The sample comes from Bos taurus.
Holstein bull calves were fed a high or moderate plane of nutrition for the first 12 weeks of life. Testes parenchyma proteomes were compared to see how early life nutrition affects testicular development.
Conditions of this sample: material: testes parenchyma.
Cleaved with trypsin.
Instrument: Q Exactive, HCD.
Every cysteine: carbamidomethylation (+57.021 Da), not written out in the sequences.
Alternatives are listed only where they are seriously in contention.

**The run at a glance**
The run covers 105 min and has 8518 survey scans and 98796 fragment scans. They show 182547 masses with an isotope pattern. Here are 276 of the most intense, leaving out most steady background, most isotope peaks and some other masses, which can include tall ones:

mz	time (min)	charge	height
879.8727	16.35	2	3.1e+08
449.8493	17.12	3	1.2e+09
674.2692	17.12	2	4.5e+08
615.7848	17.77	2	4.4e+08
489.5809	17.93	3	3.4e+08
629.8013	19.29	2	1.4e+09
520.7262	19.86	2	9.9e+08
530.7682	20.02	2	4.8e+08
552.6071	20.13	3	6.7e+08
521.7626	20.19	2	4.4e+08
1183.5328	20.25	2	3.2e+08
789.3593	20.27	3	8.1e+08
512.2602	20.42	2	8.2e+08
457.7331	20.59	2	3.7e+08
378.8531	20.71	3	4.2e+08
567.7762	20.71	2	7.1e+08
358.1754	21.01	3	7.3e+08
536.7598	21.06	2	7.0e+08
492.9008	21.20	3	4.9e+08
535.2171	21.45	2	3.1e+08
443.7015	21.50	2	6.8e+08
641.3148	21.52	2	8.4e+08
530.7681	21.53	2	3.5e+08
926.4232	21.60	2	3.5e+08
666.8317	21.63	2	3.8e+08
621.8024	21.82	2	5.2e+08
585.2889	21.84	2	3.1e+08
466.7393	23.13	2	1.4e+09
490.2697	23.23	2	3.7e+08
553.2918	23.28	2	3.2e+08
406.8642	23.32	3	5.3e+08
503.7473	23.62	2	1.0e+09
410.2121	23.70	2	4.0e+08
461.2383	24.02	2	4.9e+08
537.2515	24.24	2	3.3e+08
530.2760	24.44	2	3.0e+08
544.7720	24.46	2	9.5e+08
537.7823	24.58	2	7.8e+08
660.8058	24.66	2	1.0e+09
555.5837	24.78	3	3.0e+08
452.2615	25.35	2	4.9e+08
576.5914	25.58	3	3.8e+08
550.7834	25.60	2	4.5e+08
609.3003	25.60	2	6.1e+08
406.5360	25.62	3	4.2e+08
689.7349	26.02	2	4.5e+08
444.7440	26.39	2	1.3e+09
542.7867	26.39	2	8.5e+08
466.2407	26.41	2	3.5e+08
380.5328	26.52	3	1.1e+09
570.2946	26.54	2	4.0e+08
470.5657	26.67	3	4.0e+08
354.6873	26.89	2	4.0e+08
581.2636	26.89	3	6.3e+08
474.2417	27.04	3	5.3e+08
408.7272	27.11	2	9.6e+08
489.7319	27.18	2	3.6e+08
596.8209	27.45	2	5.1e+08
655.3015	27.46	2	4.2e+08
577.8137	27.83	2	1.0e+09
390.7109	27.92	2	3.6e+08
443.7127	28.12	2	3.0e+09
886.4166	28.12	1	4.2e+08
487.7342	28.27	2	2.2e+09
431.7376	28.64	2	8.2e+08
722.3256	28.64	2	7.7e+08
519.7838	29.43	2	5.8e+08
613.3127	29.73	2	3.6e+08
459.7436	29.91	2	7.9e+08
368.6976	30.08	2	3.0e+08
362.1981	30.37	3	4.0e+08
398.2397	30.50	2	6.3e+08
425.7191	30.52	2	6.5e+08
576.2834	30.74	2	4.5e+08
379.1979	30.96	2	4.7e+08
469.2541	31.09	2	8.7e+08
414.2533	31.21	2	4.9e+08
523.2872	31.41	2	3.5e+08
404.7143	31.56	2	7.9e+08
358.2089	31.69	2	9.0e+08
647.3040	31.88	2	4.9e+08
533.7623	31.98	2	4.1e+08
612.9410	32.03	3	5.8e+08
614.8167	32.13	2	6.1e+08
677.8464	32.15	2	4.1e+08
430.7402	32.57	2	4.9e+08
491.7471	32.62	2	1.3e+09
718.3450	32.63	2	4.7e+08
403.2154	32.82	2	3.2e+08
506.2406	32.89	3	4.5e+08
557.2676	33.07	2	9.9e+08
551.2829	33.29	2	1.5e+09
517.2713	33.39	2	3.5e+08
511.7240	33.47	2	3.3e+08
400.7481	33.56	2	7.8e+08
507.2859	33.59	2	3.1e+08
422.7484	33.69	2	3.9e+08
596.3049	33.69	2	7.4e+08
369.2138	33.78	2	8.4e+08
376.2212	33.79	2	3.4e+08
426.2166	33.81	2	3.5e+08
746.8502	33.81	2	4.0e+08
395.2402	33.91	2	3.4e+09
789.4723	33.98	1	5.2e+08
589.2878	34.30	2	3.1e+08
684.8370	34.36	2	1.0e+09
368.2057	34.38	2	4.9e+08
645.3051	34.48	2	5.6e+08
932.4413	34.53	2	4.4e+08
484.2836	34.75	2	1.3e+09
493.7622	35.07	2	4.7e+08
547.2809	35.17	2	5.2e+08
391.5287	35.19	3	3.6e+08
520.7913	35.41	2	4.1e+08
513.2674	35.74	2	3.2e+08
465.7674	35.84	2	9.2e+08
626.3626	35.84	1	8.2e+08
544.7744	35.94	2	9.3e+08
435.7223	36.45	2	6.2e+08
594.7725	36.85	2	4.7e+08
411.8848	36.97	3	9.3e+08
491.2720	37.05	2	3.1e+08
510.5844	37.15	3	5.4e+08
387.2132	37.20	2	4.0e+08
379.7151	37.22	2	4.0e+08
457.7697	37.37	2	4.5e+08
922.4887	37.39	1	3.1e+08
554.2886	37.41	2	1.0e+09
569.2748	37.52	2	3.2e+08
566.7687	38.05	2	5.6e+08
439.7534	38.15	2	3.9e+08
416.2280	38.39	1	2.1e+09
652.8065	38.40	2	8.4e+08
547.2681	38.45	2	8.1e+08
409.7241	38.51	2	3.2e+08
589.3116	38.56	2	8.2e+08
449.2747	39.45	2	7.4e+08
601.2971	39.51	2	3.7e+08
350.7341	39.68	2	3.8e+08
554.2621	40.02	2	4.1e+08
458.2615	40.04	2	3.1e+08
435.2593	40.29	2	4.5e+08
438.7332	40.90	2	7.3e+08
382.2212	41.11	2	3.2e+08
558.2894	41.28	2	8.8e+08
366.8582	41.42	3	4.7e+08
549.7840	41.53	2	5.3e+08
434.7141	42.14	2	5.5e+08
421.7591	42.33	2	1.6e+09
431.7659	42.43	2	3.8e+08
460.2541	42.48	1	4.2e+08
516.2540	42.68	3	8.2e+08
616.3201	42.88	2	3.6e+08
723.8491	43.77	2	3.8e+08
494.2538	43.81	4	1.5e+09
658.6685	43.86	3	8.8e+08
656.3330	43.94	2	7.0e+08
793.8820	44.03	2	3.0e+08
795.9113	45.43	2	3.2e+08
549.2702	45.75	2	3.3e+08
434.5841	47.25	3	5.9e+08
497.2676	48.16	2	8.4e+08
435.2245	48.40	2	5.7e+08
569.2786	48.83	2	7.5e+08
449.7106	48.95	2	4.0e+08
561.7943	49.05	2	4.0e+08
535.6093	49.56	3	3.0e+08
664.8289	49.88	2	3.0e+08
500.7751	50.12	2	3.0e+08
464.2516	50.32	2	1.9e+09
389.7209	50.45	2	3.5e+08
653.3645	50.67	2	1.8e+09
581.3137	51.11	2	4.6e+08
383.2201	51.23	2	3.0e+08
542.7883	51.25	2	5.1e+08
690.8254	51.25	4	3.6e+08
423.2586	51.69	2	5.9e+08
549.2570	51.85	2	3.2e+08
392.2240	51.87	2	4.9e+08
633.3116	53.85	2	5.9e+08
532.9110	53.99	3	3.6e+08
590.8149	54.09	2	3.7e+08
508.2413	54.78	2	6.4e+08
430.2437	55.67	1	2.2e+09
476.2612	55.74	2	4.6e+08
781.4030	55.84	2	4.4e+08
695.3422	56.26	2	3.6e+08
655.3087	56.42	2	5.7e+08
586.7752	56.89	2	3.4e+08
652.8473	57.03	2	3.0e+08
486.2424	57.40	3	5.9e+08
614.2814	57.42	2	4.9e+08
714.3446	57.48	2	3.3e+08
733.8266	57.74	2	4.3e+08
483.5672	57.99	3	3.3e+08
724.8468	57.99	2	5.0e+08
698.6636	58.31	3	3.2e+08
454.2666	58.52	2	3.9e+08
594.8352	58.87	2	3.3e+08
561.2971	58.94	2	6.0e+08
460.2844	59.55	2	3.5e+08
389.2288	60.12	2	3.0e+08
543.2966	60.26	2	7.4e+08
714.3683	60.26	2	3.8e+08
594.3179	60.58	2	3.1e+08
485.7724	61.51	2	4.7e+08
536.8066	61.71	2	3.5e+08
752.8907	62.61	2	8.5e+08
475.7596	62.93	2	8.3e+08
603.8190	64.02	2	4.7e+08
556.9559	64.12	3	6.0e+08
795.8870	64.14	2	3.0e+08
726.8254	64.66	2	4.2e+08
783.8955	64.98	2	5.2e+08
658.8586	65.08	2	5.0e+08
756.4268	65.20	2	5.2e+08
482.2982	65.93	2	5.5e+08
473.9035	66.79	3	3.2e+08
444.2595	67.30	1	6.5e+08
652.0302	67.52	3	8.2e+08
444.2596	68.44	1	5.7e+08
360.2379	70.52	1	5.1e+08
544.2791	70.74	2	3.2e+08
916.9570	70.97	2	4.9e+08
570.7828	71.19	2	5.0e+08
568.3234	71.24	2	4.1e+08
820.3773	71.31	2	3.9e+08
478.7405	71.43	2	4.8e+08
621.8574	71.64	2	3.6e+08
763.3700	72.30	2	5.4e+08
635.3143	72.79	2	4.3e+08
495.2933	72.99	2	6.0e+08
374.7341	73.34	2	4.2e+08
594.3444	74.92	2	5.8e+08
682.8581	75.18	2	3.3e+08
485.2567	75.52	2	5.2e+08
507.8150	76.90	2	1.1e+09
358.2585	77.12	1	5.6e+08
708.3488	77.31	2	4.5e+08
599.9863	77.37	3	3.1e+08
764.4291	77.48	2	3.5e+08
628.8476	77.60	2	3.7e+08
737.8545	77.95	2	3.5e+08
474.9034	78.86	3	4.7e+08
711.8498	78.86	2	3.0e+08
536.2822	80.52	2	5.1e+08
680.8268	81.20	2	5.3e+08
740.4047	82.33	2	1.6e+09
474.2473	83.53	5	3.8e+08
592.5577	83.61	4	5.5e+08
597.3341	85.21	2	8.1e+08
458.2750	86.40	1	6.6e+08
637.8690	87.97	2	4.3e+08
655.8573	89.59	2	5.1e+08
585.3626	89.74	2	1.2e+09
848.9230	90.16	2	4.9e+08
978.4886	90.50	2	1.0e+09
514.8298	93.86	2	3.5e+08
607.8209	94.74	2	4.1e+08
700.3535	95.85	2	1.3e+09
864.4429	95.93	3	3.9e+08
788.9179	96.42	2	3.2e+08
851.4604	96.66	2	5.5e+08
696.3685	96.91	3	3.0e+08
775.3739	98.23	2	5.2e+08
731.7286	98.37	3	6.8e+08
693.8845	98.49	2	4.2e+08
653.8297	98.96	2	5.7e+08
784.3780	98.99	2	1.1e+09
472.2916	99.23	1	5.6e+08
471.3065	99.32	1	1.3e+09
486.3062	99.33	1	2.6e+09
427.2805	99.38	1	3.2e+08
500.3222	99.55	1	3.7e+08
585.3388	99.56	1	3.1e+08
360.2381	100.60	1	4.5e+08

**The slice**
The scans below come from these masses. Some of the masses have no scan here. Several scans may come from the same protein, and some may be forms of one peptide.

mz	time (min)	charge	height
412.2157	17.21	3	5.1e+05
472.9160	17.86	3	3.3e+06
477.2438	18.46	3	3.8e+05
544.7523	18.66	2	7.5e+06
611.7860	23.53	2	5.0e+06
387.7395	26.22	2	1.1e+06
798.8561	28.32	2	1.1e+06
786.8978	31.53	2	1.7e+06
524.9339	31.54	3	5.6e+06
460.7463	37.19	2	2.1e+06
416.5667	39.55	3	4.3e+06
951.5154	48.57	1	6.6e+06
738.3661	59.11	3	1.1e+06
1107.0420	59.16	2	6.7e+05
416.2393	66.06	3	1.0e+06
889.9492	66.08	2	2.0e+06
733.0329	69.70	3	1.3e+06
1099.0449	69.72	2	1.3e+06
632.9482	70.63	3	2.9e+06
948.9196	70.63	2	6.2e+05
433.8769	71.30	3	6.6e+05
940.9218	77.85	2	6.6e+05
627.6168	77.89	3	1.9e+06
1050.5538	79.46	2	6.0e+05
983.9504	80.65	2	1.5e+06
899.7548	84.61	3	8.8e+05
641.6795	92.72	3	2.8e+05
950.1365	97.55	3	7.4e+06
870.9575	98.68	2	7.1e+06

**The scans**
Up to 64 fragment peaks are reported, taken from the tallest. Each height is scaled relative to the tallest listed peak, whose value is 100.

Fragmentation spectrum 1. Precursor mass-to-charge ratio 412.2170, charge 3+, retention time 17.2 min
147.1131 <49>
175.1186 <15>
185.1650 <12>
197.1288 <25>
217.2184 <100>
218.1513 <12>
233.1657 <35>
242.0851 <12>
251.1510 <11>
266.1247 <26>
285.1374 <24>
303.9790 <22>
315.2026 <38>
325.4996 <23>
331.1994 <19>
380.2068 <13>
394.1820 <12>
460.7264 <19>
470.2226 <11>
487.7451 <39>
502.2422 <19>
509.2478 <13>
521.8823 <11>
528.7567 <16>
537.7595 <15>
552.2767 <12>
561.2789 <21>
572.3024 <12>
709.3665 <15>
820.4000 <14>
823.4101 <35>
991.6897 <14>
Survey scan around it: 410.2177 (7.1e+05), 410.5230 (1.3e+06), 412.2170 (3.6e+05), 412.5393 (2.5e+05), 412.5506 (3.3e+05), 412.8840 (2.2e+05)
Assigned peaks: {"y1": 147.1131, "y2": 218.1513, "a2": 233.1657, "int HQ": 266.1247, "int FH": 285.1374, "y3": 315.2026, "y8+++": 325.4996, "b3-H2O": 380.2068, "int QHQ": 394.1820, "b7++": 460.7264, "y8++": 487.7451, "b8++": 509.2478, "y9-H2O++": 552.2767, "y9++": 561.2789, "y5": 572.3024, "y6": 709.3665, "y7-NH3": 820.4000}
Ranked matches: {"LFHQHQEPAK": 0.99}

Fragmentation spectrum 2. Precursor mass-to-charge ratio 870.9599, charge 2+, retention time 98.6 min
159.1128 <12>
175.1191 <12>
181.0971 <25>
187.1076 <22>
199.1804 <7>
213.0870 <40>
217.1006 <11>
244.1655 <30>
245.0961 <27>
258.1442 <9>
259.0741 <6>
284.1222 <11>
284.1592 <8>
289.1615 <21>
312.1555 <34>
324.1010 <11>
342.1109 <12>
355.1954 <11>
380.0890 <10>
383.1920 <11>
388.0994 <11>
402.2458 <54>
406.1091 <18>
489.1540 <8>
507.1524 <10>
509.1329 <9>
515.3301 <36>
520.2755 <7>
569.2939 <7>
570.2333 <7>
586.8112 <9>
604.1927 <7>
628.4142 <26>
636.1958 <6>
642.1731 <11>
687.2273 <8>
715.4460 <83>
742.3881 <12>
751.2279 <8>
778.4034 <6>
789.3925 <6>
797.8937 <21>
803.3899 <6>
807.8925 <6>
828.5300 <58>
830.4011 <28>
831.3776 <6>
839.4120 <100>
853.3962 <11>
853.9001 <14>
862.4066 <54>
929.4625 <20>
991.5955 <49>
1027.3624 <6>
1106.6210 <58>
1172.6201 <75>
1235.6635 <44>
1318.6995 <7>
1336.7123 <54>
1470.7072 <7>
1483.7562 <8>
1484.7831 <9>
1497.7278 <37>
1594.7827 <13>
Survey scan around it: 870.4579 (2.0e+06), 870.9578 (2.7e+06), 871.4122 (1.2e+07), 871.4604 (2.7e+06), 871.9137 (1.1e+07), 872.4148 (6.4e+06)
Assigned peaks: {"a2": 159.1128, "b2": 187.1076, "y2": 244.1655, "b3": 258.1442, "b4": 355.1954, "b6": 569.2939, "y10++": 586.8112, "y13++": 742.3881, "y10": 1172.6201, "y13": 1483.7562, "b14": 1497.7278, "b15": 1594.7827}
Ranked matches: {"SVAPDVPEDLDFLVPK": 0.90}
Another precursor seems to contribute: M[+15.9949]PCTEDYLSLILNR [z=2] - y1 175.1191, b2 245.0961, y2 289.1615, y3 402.2458, y4 515.3301, y5 628.4142, y6 715.4460, y7 828.5300, y8 991.5955, y9 1106.6210, y10 1235.6635, y11 1336.7123

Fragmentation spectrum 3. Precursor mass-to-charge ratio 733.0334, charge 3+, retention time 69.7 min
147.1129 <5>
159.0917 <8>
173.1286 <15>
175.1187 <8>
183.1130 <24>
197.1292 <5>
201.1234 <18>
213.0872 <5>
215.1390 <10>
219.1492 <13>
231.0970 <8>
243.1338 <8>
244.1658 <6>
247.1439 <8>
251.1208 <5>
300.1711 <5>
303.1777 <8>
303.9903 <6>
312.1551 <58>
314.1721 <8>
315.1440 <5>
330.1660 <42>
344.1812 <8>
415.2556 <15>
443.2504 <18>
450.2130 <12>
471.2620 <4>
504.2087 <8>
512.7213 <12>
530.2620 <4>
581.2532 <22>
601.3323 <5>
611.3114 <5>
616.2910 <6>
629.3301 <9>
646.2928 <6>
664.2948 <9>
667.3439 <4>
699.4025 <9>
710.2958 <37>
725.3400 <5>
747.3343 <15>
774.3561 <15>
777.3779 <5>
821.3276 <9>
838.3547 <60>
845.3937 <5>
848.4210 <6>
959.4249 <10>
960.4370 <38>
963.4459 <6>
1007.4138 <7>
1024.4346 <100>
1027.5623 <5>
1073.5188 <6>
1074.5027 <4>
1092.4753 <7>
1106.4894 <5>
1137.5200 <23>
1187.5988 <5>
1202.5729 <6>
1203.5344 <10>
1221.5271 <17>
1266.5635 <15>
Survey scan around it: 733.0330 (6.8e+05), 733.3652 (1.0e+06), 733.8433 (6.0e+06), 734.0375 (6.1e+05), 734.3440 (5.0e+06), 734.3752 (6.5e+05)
Assigned peaks: {"y1": 147.1129, "a2": 215.1390, "b2": 243.1338, "y2": 244.1658, "b3": 314.1721, "y5": 616.2910, "y6": 747.3343, "y8": 960.4370, "y10": 1203.5344}
Ranked matches: {"LEALSQVGPVNENVMEENPK": 0.90}

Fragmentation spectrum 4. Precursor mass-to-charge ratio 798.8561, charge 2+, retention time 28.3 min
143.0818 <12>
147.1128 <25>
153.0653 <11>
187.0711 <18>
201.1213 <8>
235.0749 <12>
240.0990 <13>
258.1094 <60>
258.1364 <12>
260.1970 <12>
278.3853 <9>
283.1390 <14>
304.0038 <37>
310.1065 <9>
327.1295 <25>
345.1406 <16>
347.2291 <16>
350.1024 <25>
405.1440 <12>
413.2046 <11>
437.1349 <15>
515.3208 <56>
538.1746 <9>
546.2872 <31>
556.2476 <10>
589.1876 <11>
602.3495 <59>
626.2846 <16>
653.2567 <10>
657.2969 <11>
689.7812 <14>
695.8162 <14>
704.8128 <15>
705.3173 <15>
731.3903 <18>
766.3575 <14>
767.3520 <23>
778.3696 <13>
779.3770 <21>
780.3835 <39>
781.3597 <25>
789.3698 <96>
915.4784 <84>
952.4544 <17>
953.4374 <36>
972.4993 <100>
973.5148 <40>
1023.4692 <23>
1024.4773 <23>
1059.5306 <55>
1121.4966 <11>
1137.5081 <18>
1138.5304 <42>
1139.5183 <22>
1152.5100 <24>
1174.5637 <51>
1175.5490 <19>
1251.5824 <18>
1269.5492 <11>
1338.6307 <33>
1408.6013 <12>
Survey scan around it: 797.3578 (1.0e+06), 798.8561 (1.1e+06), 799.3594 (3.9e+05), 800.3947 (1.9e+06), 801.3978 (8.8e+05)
Assigned peaks: {"y1": 147.1128, "b3-H2O": 258.1094, "y2": 260.1970, "y3": 347.2291, "int SM[+15.9949]D": 350.1024, "b4-H2O": 405.1440, "int SM[+15.9949]DS": 437.1349, "y5": 515.3208, "b5": 538.1746, "y6": 602.3495, "y14-H2O++": 695.8162, "y14++": 704.8128, "y14++ iso1": 705.3173, "y7": 731.3903, "y9": 915.4784, "y10": 972.4993, "y11": 1059.5306, "y12": 1174.5637}
Ranked matches: {"STSM[+15.9949]DSGPSESPASLK": 0.99}

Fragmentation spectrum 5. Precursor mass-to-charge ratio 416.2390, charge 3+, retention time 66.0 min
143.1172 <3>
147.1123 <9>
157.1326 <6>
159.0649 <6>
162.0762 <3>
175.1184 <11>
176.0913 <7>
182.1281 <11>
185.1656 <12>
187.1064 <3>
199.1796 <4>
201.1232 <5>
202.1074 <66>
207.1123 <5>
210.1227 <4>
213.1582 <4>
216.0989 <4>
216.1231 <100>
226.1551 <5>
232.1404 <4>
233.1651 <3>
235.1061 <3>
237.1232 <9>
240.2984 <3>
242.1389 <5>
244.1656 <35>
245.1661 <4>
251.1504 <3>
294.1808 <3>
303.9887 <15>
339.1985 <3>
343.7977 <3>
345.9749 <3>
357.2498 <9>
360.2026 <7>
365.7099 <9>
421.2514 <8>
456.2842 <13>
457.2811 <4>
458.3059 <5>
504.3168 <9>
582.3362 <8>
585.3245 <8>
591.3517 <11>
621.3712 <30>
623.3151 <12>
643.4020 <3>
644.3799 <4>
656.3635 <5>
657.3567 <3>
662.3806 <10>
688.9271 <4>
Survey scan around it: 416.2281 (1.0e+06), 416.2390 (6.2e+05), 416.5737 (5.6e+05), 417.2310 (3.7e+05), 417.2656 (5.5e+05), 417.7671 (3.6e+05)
Assigned peaks: {"y1": 147.1123, "y2-H2O": 226.1551, "y2": 244.1656, "y2 iso1": 245.1661, "b3-H2O": 339.1985, "y3": 357.2498, "b4": 456.2842, "y4": 504.3168, "b5": 585.3245, "y5": 591.3517, "y6-H2O": 644.3799, "b6": 656.3635, "y6": 662.3806}
Ranked matches: {"KLDVEASFLPK": 0.99}

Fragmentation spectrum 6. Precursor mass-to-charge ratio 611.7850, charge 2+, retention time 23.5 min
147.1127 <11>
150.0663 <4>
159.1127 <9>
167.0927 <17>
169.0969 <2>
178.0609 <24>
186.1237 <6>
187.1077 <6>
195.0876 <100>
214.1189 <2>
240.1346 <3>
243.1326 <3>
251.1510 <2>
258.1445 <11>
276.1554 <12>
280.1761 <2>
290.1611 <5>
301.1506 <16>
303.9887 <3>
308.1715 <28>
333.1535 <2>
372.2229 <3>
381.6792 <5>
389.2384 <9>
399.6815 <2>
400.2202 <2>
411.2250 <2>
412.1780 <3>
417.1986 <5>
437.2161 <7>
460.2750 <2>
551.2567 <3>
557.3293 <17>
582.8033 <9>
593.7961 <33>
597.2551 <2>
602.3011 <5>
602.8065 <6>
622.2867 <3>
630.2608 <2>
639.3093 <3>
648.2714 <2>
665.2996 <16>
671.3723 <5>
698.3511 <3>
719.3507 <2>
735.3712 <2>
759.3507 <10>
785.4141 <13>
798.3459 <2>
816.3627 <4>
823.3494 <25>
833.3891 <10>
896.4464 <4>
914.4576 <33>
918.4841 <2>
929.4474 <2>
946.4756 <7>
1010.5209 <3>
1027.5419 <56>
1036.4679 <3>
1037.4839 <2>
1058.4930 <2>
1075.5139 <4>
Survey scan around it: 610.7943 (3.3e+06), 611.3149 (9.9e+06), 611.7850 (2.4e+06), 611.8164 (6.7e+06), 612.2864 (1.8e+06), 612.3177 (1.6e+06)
Assigned peaks: {"y1": 147.1127, "a2": 159.1127, "b2-H2O": 169.0969, "b2": 187.1077, "b3": 301.1506, "a4": 372.2229, "b4": 400.2202, "y7++": 412.1780, "y5": 597.2551, "y7-CH4SO": 759.3507, "y7": 823.3494, "y9": 1036.4679}
Ranked matches: {"SVNVPESSEM[+15.9949]K": 0.80, "SVNVPESSM[+15.9949]EK": 0.05}
Another precursor seems to contribute: GHLENNPALEK [z=2] - b2 195.0876, y2 276.1554, b3 308.1715, y3 389.2384, b4 437.2161, y4 460.2750, b5 551.2567, y5 557.3293, b6 665.2996, y6 671.3723, y7 785.4141, b8 833.3891, y8 914.4576, b9 946.4756, y9 1027.5419, b10 1075.5139

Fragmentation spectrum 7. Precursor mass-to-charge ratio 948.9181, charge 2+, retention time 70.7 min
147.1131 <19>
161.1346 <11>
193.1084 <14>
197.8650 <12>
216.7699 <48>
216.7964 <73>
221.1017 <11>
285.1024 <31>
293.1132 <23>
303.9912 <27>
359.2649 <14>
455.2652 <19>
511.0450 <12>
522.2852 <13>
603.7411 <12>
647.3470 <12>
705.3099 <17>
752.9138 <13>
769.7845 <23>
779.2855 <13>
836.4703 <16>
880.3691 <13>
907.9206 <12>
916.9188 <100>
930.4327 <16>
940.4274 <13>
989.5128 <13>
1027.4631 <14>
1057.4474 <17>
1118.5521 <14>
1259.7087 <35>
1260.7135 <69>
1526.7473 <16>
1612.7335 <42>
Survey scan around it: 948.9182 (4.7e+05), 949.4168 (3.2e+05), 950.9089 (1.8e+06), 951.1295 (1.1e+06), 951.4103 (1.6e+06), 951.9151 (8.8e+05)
Assigned peaks: {"y1": 147.1131, "b2-CH4SO": 221.1017, "b2": 285.1024, "y3": 359.2649, "b12++": 769.7845, "b6": 779.2855, "prec-CH4SO++": 916.9188, "y8": 989.5128, "y9": 1118.5521, "y13": 1612.7335}
Ranked matches: {"HM[+15.9949]SEFMECNLNELVK": 0.90}

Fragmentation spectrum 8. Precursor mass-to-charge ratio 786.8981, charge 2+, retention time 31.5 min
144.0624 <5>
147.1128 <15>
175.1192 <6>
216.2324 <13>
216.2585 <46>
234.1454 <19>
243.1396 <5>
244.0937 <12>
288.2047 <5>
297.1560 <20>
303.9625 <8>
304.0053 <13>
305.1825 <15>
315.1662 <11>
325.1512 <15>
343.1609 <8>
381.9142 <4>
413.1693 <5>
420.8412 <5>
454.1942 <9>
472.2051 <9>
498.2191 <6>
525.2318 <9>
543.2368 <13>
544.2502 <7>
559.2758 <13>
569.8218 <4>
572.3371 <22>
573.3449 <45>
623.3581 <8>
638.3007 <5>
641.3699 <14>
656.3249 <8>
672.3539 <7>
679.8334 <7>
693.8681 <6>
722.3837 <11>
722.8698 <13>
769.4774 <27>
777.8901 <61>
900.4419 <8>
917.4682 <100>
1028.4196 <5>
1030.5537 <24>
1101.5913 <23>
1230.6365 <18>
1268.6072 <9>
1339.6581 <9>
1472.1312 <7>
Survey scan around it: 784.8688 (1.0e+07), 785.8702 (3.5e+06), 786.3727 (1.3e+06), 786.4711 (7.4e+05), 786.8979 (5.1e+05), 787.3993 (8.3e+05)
Assigned peaks: {"y1": 147.1128, "y2": 234.1454, "b3": 244.0937, "y3": 305.1825, "a4": 315.1662, "b4-H2O": 325.1512, "b4": 343.1609, "b5-H2O": 454.1942, "b5": 472.2051, "b6-H2O": 525.2318, "b6": 543.2368, "b7": 656.3249, "y13++": 693.8681, "y14++": 722.3837, "prec-H2O++": 777.8901, "y8-NH3": 900.4419, "y8": 917.4682, "y9": 1030.5537, "y10": 1101.5913, "y11": 1230.6365, "b12": 1268.6072, "b13": 1339.6581}
Ranked matches: {"EGGVEALPTREEASK": 0.99}

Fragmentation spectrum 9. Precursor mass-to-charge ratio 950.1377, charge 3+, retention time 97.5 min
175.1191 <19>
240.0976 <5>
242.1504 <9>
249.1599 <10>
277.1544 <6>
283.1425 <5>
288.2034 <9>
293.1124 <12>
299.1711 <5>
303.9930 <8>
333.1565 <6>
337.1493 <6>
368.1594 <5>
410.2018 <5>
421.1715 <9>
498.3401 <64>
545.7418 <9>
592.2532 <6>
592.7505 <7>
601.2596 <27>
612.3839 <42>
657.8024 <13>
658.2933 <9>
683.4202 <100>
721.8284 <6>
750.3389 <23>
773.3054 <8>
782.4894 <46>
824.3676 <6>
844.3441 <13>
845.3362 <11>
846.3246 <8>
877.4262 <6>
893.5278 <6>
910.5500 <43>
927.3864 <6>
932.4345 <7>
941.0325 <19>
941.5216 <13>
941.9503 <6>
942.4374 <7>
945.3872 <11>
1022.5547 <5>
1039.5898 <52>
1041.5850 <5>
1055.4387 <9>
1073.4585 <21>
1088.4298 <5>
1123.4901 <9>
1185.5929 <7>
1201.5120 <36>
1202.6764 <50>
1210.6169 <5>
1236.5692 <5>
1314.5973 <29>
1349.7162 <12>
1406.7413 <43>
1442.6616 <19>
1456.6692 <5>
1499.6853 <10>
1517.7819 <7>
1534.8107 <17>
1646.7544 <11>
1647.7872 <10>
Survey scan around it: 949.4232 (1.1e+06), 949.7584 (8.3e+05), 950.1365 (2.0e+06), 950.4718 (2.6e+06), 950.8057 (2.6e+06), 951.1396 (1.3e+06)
Assigned peaks: {"y1": 175.1191, "int QL": 242.1504, "a2": 249.1599, "b2": 277.1544, "int ANP": 283.1425, "y2": 288.2034, "int YE": 293.1124, "int LQG": 299.1711, "int QGF": 333.1565, "int GFY": 368.1594, "int YEQ": 421.1715, "y4": 498.3401, "b10-H2O++": 592.2532, "b10-NH3++": 592.7505, "b10++": 601.2596, "y5": 612.3839, "b11++": 657.8024, "b5": 658.2933, "y6": 683.4202, "b12++": 721.8284, "b13++": 750.3389, "b6": 773.3054, "y7": 782.4894, "b7": 844.3441, "y8-NH3": 893.5278, "y8": 910.5500, "b8-H2O": 927.3864, "b8": 945.3872, "y9-NH3": 1022.5547, "y9": 1039.5898, "b9-H2O": 1055.4387, "b9": 1073.4585, "b10": 1201.5120, "b11": 1314.5973, "y11": 1349.7162, "y12": 1406.7413, "b12": 1442.6616, "b13": 1499.6853, "y13-NH3": 1517.7819, "y13": 1534.8107, "b14": 1646.7544}
Ranked matches: {"IYEDHDATQQLQGFYEQVANPLLR": 0.99}

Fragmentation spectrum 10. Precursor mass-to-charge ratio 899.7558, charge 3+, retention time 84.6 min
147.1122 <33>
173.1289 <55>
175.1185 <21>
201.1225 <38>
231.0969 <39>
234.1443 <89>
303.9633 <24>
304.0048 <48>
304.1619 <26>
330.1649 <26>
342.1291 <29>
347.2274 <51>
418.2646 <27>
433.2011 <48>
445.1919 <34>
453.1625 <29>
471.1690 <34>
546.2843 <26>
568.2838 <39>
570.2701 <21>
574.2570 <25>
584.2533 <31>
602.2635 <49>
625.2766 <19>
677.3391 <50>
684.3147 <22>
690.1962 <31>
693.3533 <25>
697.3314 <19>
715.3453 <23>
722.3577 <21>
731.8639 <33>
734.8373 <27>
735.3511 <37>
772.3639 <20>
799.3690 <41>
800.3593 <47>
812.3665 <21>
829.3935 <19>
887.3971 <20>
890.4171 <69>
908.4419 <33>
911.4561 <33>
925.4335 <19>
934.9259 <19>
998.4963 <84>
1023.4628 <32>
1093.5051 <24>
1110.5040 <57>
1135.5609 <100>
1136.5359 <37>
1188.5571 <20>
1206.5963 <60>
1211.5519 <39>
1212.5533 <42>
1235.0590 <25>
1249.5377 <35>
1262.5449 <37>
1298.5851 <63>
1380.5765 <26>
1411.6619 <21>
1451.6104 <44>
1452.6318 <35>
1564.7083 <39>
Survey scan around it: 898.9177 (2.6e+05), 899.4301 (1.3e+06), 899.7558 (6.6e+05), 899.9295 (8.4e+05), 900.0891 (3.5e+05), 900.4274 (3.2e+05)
Assigned peaks: {"y1": 175.1185, "a2": 231.0969, "y2": 304.1619, "int ELS": 330.1649, "b3-H2O": 342.1291, "y3": 433.2011, "b4-H2O": 471.1690, "y4": 546.2843, "int PETEL": 570.2701, "b5-H2O": 584.2533, "b5": 602.2635, "y5": 693.3533, "b6-H2O": 697.3314, "b6": 715.3453, "b7-NH3": 812.3665, "b7": 829.3935, "y7": 908.4419, "y16-H2O++": 925.4335, "y8": 1023.4628, "y9": 1110.5040, "y10": 1211.5519, "y10 iso1": 1212.5533, "y11": 1298.5851, "y12": 1411.6619}
Ranked matches: {"EETEIINPETELSTSDNTFIEER as its M+1 isotope": 0.99}

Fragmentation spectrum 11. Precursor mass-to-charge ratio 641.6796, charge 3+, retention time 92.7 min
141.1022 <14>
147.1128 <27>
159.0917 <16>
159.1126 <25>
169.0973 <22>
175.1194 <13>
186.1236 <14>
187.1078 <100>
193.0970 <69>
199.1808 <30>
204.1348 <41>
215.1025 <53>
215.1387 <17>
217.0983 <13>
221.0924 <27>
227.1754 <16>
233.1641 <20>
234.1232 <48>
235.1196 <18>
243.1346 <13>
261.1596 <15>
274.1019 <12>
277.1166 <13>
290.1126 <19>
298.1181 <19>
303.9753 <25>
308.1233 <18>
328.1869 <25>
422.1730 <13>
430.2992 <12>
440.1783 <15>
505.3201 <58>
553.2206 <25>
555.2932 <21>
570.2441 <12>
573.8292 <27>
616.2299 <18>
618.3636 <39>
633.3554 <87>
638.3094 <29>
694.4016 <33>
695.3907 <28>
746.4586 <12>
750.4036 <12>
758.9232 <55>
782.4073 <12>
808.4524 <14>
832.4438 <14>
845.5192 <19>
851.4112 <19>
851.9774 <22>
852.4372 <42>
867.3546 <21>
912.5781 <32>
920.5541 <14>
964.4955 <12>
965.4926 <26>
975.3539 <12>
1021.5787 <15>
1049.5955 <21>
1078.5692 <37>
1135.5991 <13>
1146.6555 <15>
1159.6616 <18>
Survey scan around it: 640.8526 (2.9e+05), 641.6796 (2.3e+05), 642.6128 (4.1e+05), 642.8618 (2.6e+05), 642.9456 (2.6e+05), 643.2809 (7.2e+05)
Assigned peaks: {"y1": 147.1128, "y3++": 159.1126, "a2": 193.0970, "b2": 221.0924, "y5++": 261.1596, "b3-H2O": 290.1126, "b3": 308.1233, "y6": 618.3636, "y13++": 694.4016, "y7": 746.4586, "y14-NH3++": 750.4036, "y14++": 758.9232, "y15++": 808.4524, "y8": 845.5192, "y16++": 851.9774, "y11": 1159.6616}
Ranked matches: {"GYSVEEVSNLVKPFGGLK": 0.95}

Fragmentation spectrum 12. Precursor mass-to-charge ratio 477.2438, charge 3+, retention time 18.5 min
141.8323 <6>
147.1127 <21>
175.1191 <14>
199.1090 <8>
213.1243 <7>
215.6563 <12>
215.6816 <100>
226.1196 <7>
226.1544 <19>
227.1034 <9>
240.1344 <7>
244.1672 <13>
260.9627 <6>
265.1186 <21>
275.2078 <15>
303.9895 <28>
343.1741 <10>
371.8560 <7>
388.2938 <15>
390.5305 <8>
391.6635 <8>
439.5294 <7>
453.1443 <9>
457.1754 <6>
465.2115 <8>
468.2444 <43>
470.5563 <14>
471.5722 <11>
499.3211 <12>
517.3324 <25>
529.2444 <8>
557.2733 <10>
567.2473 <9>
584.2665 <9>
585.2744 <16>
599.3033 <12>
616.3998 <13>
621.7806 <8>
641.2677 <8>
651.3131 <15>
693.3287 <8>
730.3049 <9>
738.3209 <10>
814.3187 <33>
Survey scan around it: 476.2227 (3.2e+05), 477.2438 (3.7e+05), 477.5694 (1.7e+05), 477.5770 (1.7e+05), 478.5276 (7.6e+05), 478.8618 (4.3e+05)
Assigned peaks: {"y1": 147.1127, "b4-H2O++": 226.1196, "b2": 226.1544, "y2": 275.2078, "y3": 388.2938, "prec-NH3+++": 471.5722, "y4-H2O": 499.3211, "y4": 517.3324, "b5": 584.2665, "y5": 616.3998, "y11++": 651.3131, "b7": 814.3187}
Ranked matches: {"KPENDDDVEIKK": 0.99}

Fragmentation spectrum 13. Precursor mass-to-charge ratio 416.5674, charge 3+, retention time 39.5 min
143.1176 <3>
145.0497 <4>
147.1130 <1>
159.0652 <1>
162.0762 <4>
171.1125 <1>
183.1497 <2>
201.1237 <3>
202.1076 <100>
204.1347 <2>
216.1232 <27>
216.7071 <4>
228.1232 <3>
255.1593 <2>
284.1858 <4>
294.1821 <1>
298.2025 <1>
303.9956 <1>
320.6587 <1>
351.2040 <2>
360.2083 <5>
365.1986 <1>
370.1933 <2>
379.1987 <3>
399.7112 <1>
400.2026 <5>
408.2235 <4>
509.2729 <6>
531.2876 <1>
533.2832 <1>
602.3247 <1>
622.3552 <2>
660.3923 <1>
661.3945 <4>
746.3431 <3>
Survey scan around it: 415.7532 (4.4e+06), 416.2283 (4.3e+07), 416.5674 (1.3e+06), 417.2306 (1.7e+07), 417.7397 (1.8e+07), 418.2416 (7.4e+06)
Assigned peaks: {"b4": 365.1986, "y4": 531.2876, "b6": 533.2832, "y5": 602.3247}
Ranked matches: {"GAVHPAIADQLR": 0.75}

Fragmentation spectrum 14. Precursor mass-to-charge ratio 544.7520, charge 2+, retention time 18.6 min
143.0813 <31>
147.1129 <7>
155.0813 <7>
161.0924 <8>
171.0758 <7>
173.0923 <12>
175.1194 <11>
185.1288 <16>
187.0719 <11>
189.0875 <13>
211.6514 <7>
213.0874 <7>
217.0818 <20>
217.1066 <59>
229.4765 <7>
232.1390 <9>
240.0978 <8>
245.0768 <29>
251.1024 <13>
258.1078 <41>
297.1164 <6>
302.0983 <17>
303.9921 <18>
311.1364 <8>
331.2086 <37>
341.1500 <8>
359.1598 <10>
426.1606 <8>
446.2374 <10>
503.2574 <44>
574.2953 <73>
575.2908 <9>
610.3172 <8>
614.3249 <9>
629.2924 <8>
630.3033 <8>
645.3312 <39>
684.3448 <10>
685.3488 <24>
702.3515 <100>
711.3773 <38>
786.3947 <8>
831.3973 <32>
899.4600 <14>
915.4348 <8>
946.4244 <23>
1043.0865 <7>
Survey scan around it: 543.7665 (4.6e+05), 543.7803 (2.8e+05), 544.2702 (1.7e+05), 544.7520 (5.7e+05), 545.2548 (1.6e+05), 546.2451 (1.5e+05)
Assigned peaks: {"b2": 143.0813, "y1": 175.1194, "int AD": 187.0719, "int DE-CO": 217.0818, "y2": 232.1390, "b3-H2O": 240.0978, "int DE": 245.0768, "b3": 258.1078, "int DEG": 302.0983, "y3": 331.2086, "b5-H2O": 426.1606, "y4": 446.2374, "y5": 503.2574, "y6": 574.2953, "y7": 645.3312, "y8-H2O": 684.3448, "y8": 702.3515, "y9": 831.3973, "y10": 946.4244}
Ranked matches: {"AADEGAAGDVGR": 0.99}

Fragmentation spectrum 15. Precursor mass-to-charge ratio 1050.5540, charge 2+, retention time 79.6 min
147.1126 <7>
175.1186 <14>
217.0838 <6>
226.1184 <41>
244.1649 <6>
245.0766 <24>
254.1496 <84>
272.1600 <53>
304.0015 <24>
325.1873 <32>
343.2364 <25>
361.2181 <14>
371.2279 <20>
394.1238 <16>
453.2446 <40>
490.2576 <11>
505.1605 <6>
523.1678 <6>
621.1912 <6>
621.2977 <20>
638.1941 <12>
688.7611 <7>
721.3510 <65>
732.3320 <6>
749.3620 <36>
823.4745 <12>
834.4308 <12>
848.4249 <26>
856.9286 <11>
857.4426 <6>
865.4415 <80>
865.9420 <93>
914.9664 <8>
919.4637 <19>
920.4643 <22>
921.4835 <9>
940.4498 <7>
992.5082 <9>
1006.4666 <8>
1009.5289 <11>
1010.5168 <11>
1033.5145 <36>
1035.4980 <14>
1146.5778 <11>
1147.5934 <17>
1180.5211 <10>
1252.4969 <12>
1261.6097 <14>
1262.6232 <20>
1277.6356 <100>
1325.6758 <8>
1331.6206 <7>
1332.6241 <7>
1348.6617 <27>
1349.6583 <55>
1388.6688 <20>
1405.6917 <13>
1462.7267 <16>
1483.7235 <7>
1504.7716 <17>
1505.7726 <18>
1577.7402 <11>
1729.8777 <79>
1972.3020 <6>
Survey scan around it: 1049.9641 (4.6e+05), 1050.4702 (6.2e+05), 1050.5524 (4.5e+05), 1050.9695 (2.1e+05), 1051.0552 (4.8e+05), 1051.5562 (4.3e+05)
Assigned peaks: {"y1": 147.1126, "int PQ": 226.1184, "a3": 244.1649, "b3-H2O": 254.1496, "b3": 272.1600, "int VPQ": 325.1873, "a4": 343.2364, "b4": 371.2279, "int PQVQ": 453.2446, "y6": 721.3510, "b8": 823.4745, "y7": 834.4308, "y16-NH3++": 856.9286, "y16++": 865.4415, "y16++ iso1": 865.9420, "y17++": 914.9664, "y9": 992.5082, "y12": 1277.6356, "y13-NH3": 1388.6688, "y13": 1405.6917, "y14": 1504.7716, "y14 iso1": 1505.7726, "y16": 1729.8777}
Ranked matches: {"ASLVPQVQPSTSALPTNFDK": 0.90}
Another precursor seems to contribute: DEYDDLSDLNAVQMESVR [z=2] - y1 175.1186, b2 245.0766, y3 361.2181, y4 490.2576, b4 523.1678, y5 621.2977, b5 638.1941, y6 749.3620, y7 848.4249, y8 919.4637, y9 1033.5145

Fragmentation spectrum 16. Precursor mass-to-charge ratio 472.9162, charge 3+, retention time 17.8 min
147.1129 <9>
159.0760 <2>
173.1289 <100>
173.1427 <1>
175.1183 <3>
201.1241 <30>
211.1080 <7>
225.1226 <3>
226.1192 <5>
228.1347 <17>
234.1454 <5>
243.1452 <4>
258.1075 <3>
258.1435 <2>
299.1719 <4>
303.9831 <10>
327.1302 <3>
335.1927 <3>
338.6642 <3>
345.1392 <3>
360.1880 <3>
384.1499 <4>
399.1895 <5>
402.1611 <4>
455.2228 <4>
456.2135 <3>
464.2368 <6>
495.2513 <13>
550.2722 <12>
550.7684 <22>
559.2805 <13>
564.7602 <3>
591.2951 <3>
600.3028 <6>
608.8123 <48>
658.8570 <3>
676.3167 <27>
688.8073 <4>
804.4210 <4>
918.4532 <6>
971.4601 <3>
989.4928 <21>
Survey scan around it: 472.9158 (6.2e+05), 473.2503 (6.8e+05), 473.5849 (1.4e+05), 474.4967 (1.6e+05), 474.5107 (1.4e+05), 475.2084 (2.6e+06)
Assigned peaks: {"y1": 147.1129, "a2": 173.1289, "b2": 201.1241, "int VQ": 228.1347, "y2": 234.1454, "int NK": 243.1452, "int VQA": 299.1719, "y3": 335.1927, "y6++": 338.6642, "int NKPD": 455.2228, "y4": 464.2368, "y9++": 495.2513, "y10-H2O++": 550.2722, "y10-NH3++": 550.7684, "y10++": 559.2805, "y11-NH3++": 600.3028, "y11++": 608.8123, "y6": 676.3167, "y7": 804.4210, "y8": 918.4532, "y9": 989.4928}
Ranked matches: {"TVVQANKPDETSK": 0.99}

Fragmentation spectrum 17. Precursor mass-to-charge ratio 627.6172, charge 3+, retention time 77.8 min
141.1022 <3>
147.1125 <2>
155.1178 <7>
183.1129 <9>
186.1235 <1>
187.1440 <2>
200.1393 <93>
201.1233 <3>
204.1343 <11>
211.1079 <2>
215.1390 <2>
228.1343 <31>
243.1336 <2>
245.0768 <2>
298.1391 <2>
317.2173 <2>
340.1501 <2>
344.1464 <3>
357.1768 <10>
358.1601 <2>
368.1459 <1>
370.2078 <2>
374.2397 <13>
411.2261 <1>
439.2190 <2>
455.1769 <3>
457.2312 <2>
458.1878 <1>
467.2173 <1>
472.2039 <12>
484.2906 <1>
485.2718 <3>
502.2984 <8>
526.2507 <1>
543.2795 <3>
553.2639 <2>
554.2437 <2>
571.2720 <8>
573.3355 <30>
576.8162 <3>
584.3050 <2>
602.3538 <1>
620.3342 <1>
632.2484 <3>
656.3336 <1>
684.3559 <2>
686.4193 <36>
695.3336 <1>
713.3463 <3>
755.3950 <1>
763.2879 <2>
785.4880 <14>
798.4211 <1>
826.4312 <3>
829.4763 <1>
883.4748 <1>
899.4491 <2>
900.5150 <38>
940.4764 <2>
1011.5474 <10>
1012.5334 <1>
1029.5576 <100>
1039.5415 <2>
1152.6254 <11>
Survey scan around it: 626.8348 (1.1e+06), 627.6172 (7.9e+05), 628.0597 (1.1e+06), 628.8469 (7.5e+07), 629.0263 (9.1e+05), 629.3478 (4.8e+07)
Assigned peaks: {"y1": 147.1125, "y5": 602.3538, "b5": 632.2484, "b6": 763.2879, "y7": 829.4763}
Ranked matches: {"HMSEFMECNLNELVK": 0.90}

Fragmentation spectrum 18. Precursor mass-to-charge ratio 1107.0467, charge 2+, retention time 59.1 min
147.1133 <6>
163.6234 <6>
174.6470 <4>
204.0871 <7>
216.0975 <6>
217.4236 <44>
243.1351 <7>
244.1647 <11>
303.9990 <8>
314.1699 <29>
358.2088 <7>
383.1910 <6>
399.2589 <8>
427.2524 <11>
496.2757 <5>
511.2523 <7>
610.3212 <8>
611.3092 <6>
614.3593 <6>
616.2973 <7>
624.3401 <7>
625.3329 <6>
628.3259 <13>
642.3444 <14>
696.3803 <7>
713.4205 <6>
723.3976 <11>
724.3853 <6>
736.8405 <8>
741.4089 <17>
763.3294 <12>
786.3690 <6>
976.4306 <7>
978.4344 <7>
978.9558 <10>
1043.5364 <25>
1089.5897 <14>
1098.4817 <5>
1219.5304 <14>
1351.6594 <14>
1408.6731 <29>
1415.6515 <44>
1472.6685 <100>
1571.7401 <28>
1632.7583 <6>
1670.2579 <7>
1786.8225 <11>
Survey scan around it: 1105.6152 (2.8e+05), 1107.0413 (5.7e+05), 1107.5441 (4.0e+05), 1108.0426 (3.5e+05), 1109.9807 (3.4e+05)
Against scan 3, this peptide measures about 16.00 Da heavier. The peaks in common include that scan's b2, b3, y1, y2 and y5. Moved by the same mass: that scan's y6 to 763.3294, y8 to 976.4306, y10 to 1219.5304.
Assigned peaks: {"y1": 147.1133, "int SQ": 216.0975, "b2": 243.1351, "y2": 244.1647, "b3": 314.1699, "y3": 358.2088, "a4": 399.2589, "b4": 427.2524, "b5-H2O": 496.2757, "y5": 616.2973, "b6-H2O": 624.3401, "b6": 642.3444, "a7": 713.4205, "b7-H2O": 723.3976, "b7-NH3": 724.3853, "y13++": 736.8405, "b7": 741.4089, "y6": 763.3294, "y14++": 786.3690, "y8": 976.4306, "y10": 1219.5304, "b13": 1351.6594, "y13-CH4SO": 1408.6731, "y12": 1415.6515, "y13": 1472.6685, "y14": 1571.7401, "y16": 1786.8225}
Ranked matches: {"LEALSQVGPVNENVM[+15.9949]EENPK": 0.99}

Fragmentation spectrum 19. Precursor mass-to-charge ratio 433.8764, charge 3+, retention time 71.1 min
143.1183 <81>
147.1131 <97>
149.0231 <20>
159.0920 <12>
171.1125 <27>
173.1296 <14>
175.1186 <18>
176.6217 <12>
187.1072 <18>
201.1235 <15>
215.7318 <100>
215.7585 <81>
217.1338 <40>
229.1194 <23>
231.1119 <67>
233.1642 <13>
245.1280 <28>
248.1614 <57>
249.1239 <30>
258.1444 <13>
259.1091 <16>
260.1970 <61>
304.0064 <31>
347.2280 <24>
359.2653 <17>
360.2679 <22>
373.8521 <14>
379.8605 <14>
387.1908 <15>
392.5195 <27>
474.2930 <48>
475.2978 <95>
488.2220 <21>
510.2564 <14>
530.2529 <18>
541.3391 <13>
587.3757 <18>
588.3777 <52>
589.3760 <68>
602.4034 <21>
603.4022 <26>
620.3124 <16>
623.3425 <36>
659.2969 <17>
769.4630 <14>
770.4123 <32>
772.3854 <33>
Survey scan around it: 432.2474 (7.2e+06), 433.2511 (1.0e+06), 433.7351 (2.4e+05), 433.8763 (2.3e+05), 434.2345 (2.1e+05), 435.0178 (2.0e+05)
Assigned peaks: nothing assigned
Ranked matches: not identified

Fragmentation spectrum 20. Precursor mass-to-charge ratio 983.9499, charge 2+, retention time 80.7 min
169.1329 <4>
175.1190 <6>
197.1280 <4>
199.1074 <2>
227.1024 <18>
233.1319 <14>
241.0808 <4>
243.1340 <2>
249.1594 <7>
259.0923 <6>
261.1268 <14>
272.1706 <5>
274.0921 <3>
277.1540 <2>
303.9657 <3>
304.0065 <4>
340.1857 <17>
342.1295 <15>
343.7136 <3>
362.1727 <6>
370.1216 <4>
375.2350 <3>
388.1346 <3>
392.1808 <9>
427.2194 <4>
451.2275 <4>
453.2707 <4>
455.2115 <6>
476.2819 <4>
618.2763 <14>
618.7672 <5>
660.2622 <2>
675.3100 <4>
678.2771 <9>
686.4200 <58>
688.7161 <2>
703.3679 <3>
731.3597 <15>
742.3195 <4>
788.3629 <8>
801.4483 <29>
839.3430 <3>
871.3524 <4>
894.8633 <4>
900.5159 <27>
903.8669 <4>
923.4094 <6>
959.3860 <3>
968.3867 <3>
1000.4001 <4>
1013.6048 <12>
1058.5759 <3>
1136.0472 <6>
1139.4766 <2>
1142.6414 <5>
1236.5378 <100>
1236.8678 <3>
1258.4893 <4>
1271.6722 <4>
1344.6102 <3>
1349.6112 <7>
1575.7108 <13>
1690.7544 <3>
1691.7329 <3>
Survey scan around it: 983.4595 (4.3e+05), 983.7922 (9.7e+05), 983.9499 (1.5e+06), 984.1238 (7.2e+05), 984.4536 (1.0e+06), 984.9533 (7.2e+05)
Assigned peaks: {"y1": 175.1190, "a2": 249.1594, "b2": 277.1540, "int PEI": 340.1857, "int DPE": 342.1295, "b3": 392.1808, "int IPTD": 427.2194, "y3": 451.2275, "int DPEI": 455.2115, "b5": 618.2763, "y10++": 618.7672, "y11++": 675.3100, "y5-NH3": 678.2771, "a6": 703.3679, "b6": 731.3597, "y13++": 788.3629, "y7": 923.4094, "y9": 1139.4766, "y10": 1236.5378, "y11": 1349.6112, "y13": 1575.7108, "y14": 1690.7544}
Ranked matches: {"IYDPEIPTDEVEDEFR": 0.99}

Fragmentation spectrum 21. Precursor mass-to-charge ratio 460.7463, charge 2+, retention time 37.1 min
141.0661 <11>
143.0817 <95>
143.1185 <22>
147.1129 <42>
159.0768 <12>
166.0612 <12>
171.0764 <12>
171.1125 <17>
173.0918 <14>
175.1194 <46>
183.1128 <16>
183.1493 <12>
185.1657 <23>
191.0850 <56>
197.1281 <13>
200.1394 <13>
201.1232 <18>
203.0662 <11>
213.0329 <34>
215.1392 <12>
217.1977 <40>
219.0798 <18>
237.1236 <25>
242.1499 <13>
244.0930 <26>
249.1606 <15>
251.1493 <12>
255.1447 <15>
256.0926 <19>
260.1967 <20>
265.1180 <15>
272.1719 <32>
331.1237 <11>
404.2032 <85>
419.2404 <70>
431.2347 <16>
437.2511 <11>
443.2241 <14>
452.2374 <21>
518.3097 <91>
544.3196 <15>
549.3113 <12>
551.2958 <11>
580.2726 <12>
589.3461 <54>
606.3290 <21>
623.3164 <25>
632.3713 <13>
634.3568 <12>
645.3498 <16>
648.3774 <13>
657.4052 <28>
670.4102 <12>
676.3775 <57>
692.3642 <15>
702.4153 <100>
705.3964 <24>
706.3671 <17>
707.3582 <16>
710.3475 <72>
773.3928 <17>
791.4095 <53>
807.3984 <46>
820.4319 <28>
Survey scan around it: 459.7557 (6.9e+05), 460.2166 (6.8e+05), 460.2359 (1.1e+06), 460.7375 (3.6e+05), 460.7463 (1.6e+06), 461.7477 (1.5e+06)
Assigned peaks: {"y1": 175.1194, "a2": 183.1493, "y7++": 404.2032, "y3-H2O": 419.2404, "y3": 437.2511, "prec-NH3++": 452.2374, "y5": 623.3164, "y6": 710.3475, "y7": 807.3984}
Ranked matches: {"LPSADVYR": 0.99}

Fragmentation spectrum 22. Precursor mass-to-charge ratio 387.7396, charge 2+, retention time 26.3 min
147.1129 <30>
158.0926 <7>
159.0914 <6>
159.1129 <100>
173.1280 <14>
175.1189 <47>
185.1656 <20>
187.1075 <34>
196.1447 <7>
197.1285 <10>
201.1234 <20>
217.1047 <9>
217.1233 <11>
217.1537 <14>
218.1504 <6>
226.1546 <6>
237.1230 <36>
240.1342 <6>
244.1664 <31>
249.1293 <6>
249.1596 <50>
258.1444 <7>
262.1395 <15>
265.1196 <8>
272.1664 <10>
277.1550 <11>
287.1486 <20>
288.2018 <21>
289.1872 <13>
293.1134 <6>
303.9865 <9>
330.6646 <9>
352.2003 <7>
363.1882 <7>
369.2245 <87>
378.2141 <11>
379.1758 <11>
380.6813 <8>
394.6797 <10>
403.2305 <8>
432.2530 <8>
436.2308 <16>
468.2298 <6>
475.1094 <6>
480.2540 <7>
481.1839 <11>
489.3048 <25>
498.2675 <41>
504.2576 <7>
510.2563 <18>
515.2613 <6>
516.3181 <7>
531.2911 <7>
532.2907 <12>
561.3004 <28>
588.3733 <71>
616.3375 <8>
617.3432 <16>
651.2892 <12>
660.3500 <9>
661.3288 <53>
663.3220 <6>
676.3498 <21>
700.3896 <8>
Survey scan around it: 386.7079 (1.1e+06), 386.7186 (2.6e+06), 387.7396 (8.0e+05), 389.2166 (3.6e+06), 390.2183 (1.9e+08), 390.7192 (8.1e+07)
Assigned peaks: {"y1": 147.1129, "a2": 159.1129, "b2": 187.1075, "y2-NH3": 201.1234, "y2": 218.1504, "y3": 289.1872, "y5": 489.3048, "y6": 588.3733}
Ranked matches: {"SVVTVAAK": 0.95}

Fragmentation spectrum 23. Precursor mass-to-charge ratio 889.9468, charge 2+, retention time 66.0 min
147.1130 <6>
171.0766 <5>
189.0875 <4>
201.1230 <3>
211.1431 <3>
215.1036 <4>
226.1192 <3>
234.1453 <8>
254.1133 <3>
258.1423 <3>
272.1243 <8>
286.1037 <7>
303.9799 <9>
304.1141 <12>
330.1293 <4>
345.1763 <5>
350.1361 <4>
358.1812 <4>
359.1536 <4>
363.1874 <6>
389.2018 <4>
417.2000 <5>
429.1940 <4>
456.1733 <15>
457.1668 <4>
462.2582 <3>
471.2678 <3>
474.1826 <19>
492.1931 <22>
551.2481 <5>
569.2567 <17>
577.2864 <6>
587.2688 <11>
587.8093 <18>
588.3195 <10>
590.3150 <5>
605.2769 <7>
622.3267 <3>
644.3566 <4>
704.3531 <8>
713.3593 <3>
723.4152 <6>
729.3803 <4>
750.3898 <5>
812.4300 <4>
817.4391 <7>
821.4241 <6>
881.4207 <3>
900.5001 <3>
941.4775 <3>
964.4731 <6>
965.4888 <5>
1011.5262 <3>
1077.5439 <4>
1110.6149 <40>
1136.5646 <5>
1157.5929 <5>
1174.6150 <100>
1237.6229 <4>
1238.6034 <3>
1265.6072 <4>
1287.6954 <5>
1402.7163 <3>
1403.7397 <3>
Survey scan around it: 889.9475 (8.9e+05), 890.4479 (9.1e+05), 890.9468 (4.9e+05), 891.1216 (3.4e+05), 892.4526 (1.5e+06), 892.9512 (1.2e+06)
Assigned peaks: {"y1": 147.1130, "b2-H2O": 171.0766, "b2": 189.0875, "int IP": 211.1431, "y2": 234.1453, "b3-H2O": 272.1243, "int TSD-H2O": 286.1037, "int TSD": 304.1141, "y3-H2O": 345.1763, "int PLM[+15.9949]": 358.1812, "b4-H2O": 359.1536, "y3": 363.1874, "int TSDI": 417.2000, "y4": 462.2582, "b5-H2O": 474.1826, "b5": 492.1931, "a6": 577.2864, "b6-H2O": 587.2688, "y10++": 587.8093, "y5": 590.3150, "b6": 605.2769, "y11++": 644.3566, "y6": 704.3531, "int PLM[+15.9949]LNQ": 713.3593, "y7": 817.4391, "prec-NH3++": 881.4207, "y8": 964.4731, "y9": 1077.5439, "y10-CH4SO": 1110.6149, "y10-NH3": 1157.5929, "y10": 1174.6150, "y11": 1287.6954, "y12": 1402.7163}
Ranked matches: {"STTSDIPLM[+15.9949]LNQVESK": 0.99}

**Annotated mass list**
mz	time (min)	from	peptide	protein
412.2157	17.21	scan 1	LFHQHQEPAK	ITSN1
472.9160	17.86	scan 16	TVVQANKPDETSK	ZNF638
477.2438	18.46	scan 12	KPENDDDVEIKK	SLC39A6
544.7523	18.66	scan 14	AADEGAAGDVGR	PNMA6E
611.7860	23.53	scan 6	SVNVPESSEM[+15.9949]K (uncertain)	ZNF638, if the peptide is right
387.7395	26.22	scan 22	SVVTVAAK	ZNF638
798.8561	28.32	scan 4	STSM[+15.9949]DSGPSESPASLK	ITSN1
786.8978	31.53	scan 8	EGGVEALPTREEASK	PNMA6E
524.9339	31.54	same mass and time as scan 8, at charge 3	EGGVEALPTREEASK	PNMA6E
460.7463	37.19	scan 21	LPSADVYR	SOS1
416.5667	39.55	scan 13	GAVHPAIADQLR (uncertain)	PNMA6E, if the peptide is right
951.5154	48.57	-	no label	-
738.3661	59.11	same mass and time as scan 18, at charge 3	LEALSQVGPVNENVM[+15.9949]EENPK	ZNF638
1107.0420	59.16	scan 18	LEALSQVGPVNENVM[+15.9949]EENPK	ZNF638
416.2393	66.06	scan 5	KLDVEASFLPK	ITIH1
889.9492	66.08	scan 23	STTSDIPLM[+15.9949]LNQVESK	FAM98B
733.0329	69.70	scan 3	LEALSQVGPVNENVMEENPK	ZNF638
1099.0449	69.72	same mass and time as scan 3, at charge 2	LEALSQVGPVNENVMEENPK	ZNF638
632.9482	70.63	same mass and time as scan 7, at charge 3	HM[+15.9949]SEFMECNLNELVK	PSMA1
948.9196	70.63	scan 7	HM[+15.9949]SEFMECNLNELVK	PSMA1
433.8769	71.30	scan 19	no label	-
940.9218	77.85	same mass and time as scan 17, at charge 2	HMSEFMECNLNELVK	PSMA1
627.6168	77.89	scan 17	HMSEFMECNLNELVK	PSMA1
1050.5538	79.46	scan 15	ASLVPQVQPSTSALPTNFDK	ZNF830
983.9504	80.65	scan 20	IYDPEIPTDEVEDEFR	ZNF638
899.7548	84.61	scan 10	EETEIINPETELSTSDNTFIEER as its M+1 isotope	ZNF638
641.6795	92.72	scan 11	GYSVEEVSNLVKPFGGLK	ZNF638
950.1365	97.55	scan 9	IYEDHDATQQLQGFYEQVANPLLR	ITIH1
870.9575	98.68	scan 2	SVAPDVPEDLDFLVPK	ZNF638

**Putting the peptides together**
- Scans 1 and 4: 2 peptides of Intersectin-1 (ITSN1, A0A3Q1LQU1). These scans cover residues 708-717 and 976-991 of its 1721 residues.
- Scans 2, 3, 10, 11, 16, 18, 20 and 22: 7 peptides of Zinc finger protein 638 (ZNF638, A0AAA9TB71). These scans cover residues 368-383, 955-962, 1052-1069, 1348-1370, 1500-1512, 1955-1974 and 2040-2055 of its 2108 residues. Scan 6 may belong here too.
- Scans 5 and 9: 2 peptides of Inter-alpha-trypsin inhibitor heavy chain H1 (ITIH1, Q0VCM5). These scans cover residues 199-209 and 453-476 of its 906 residues.
- Scans 8 and 14: 2 peptides of PNMA family member 6F (PNMA6E, A0AAA9SVM0). These scans cover residues 212-223 and 755-769 of its 886 residues. Scan 13 may belong here too.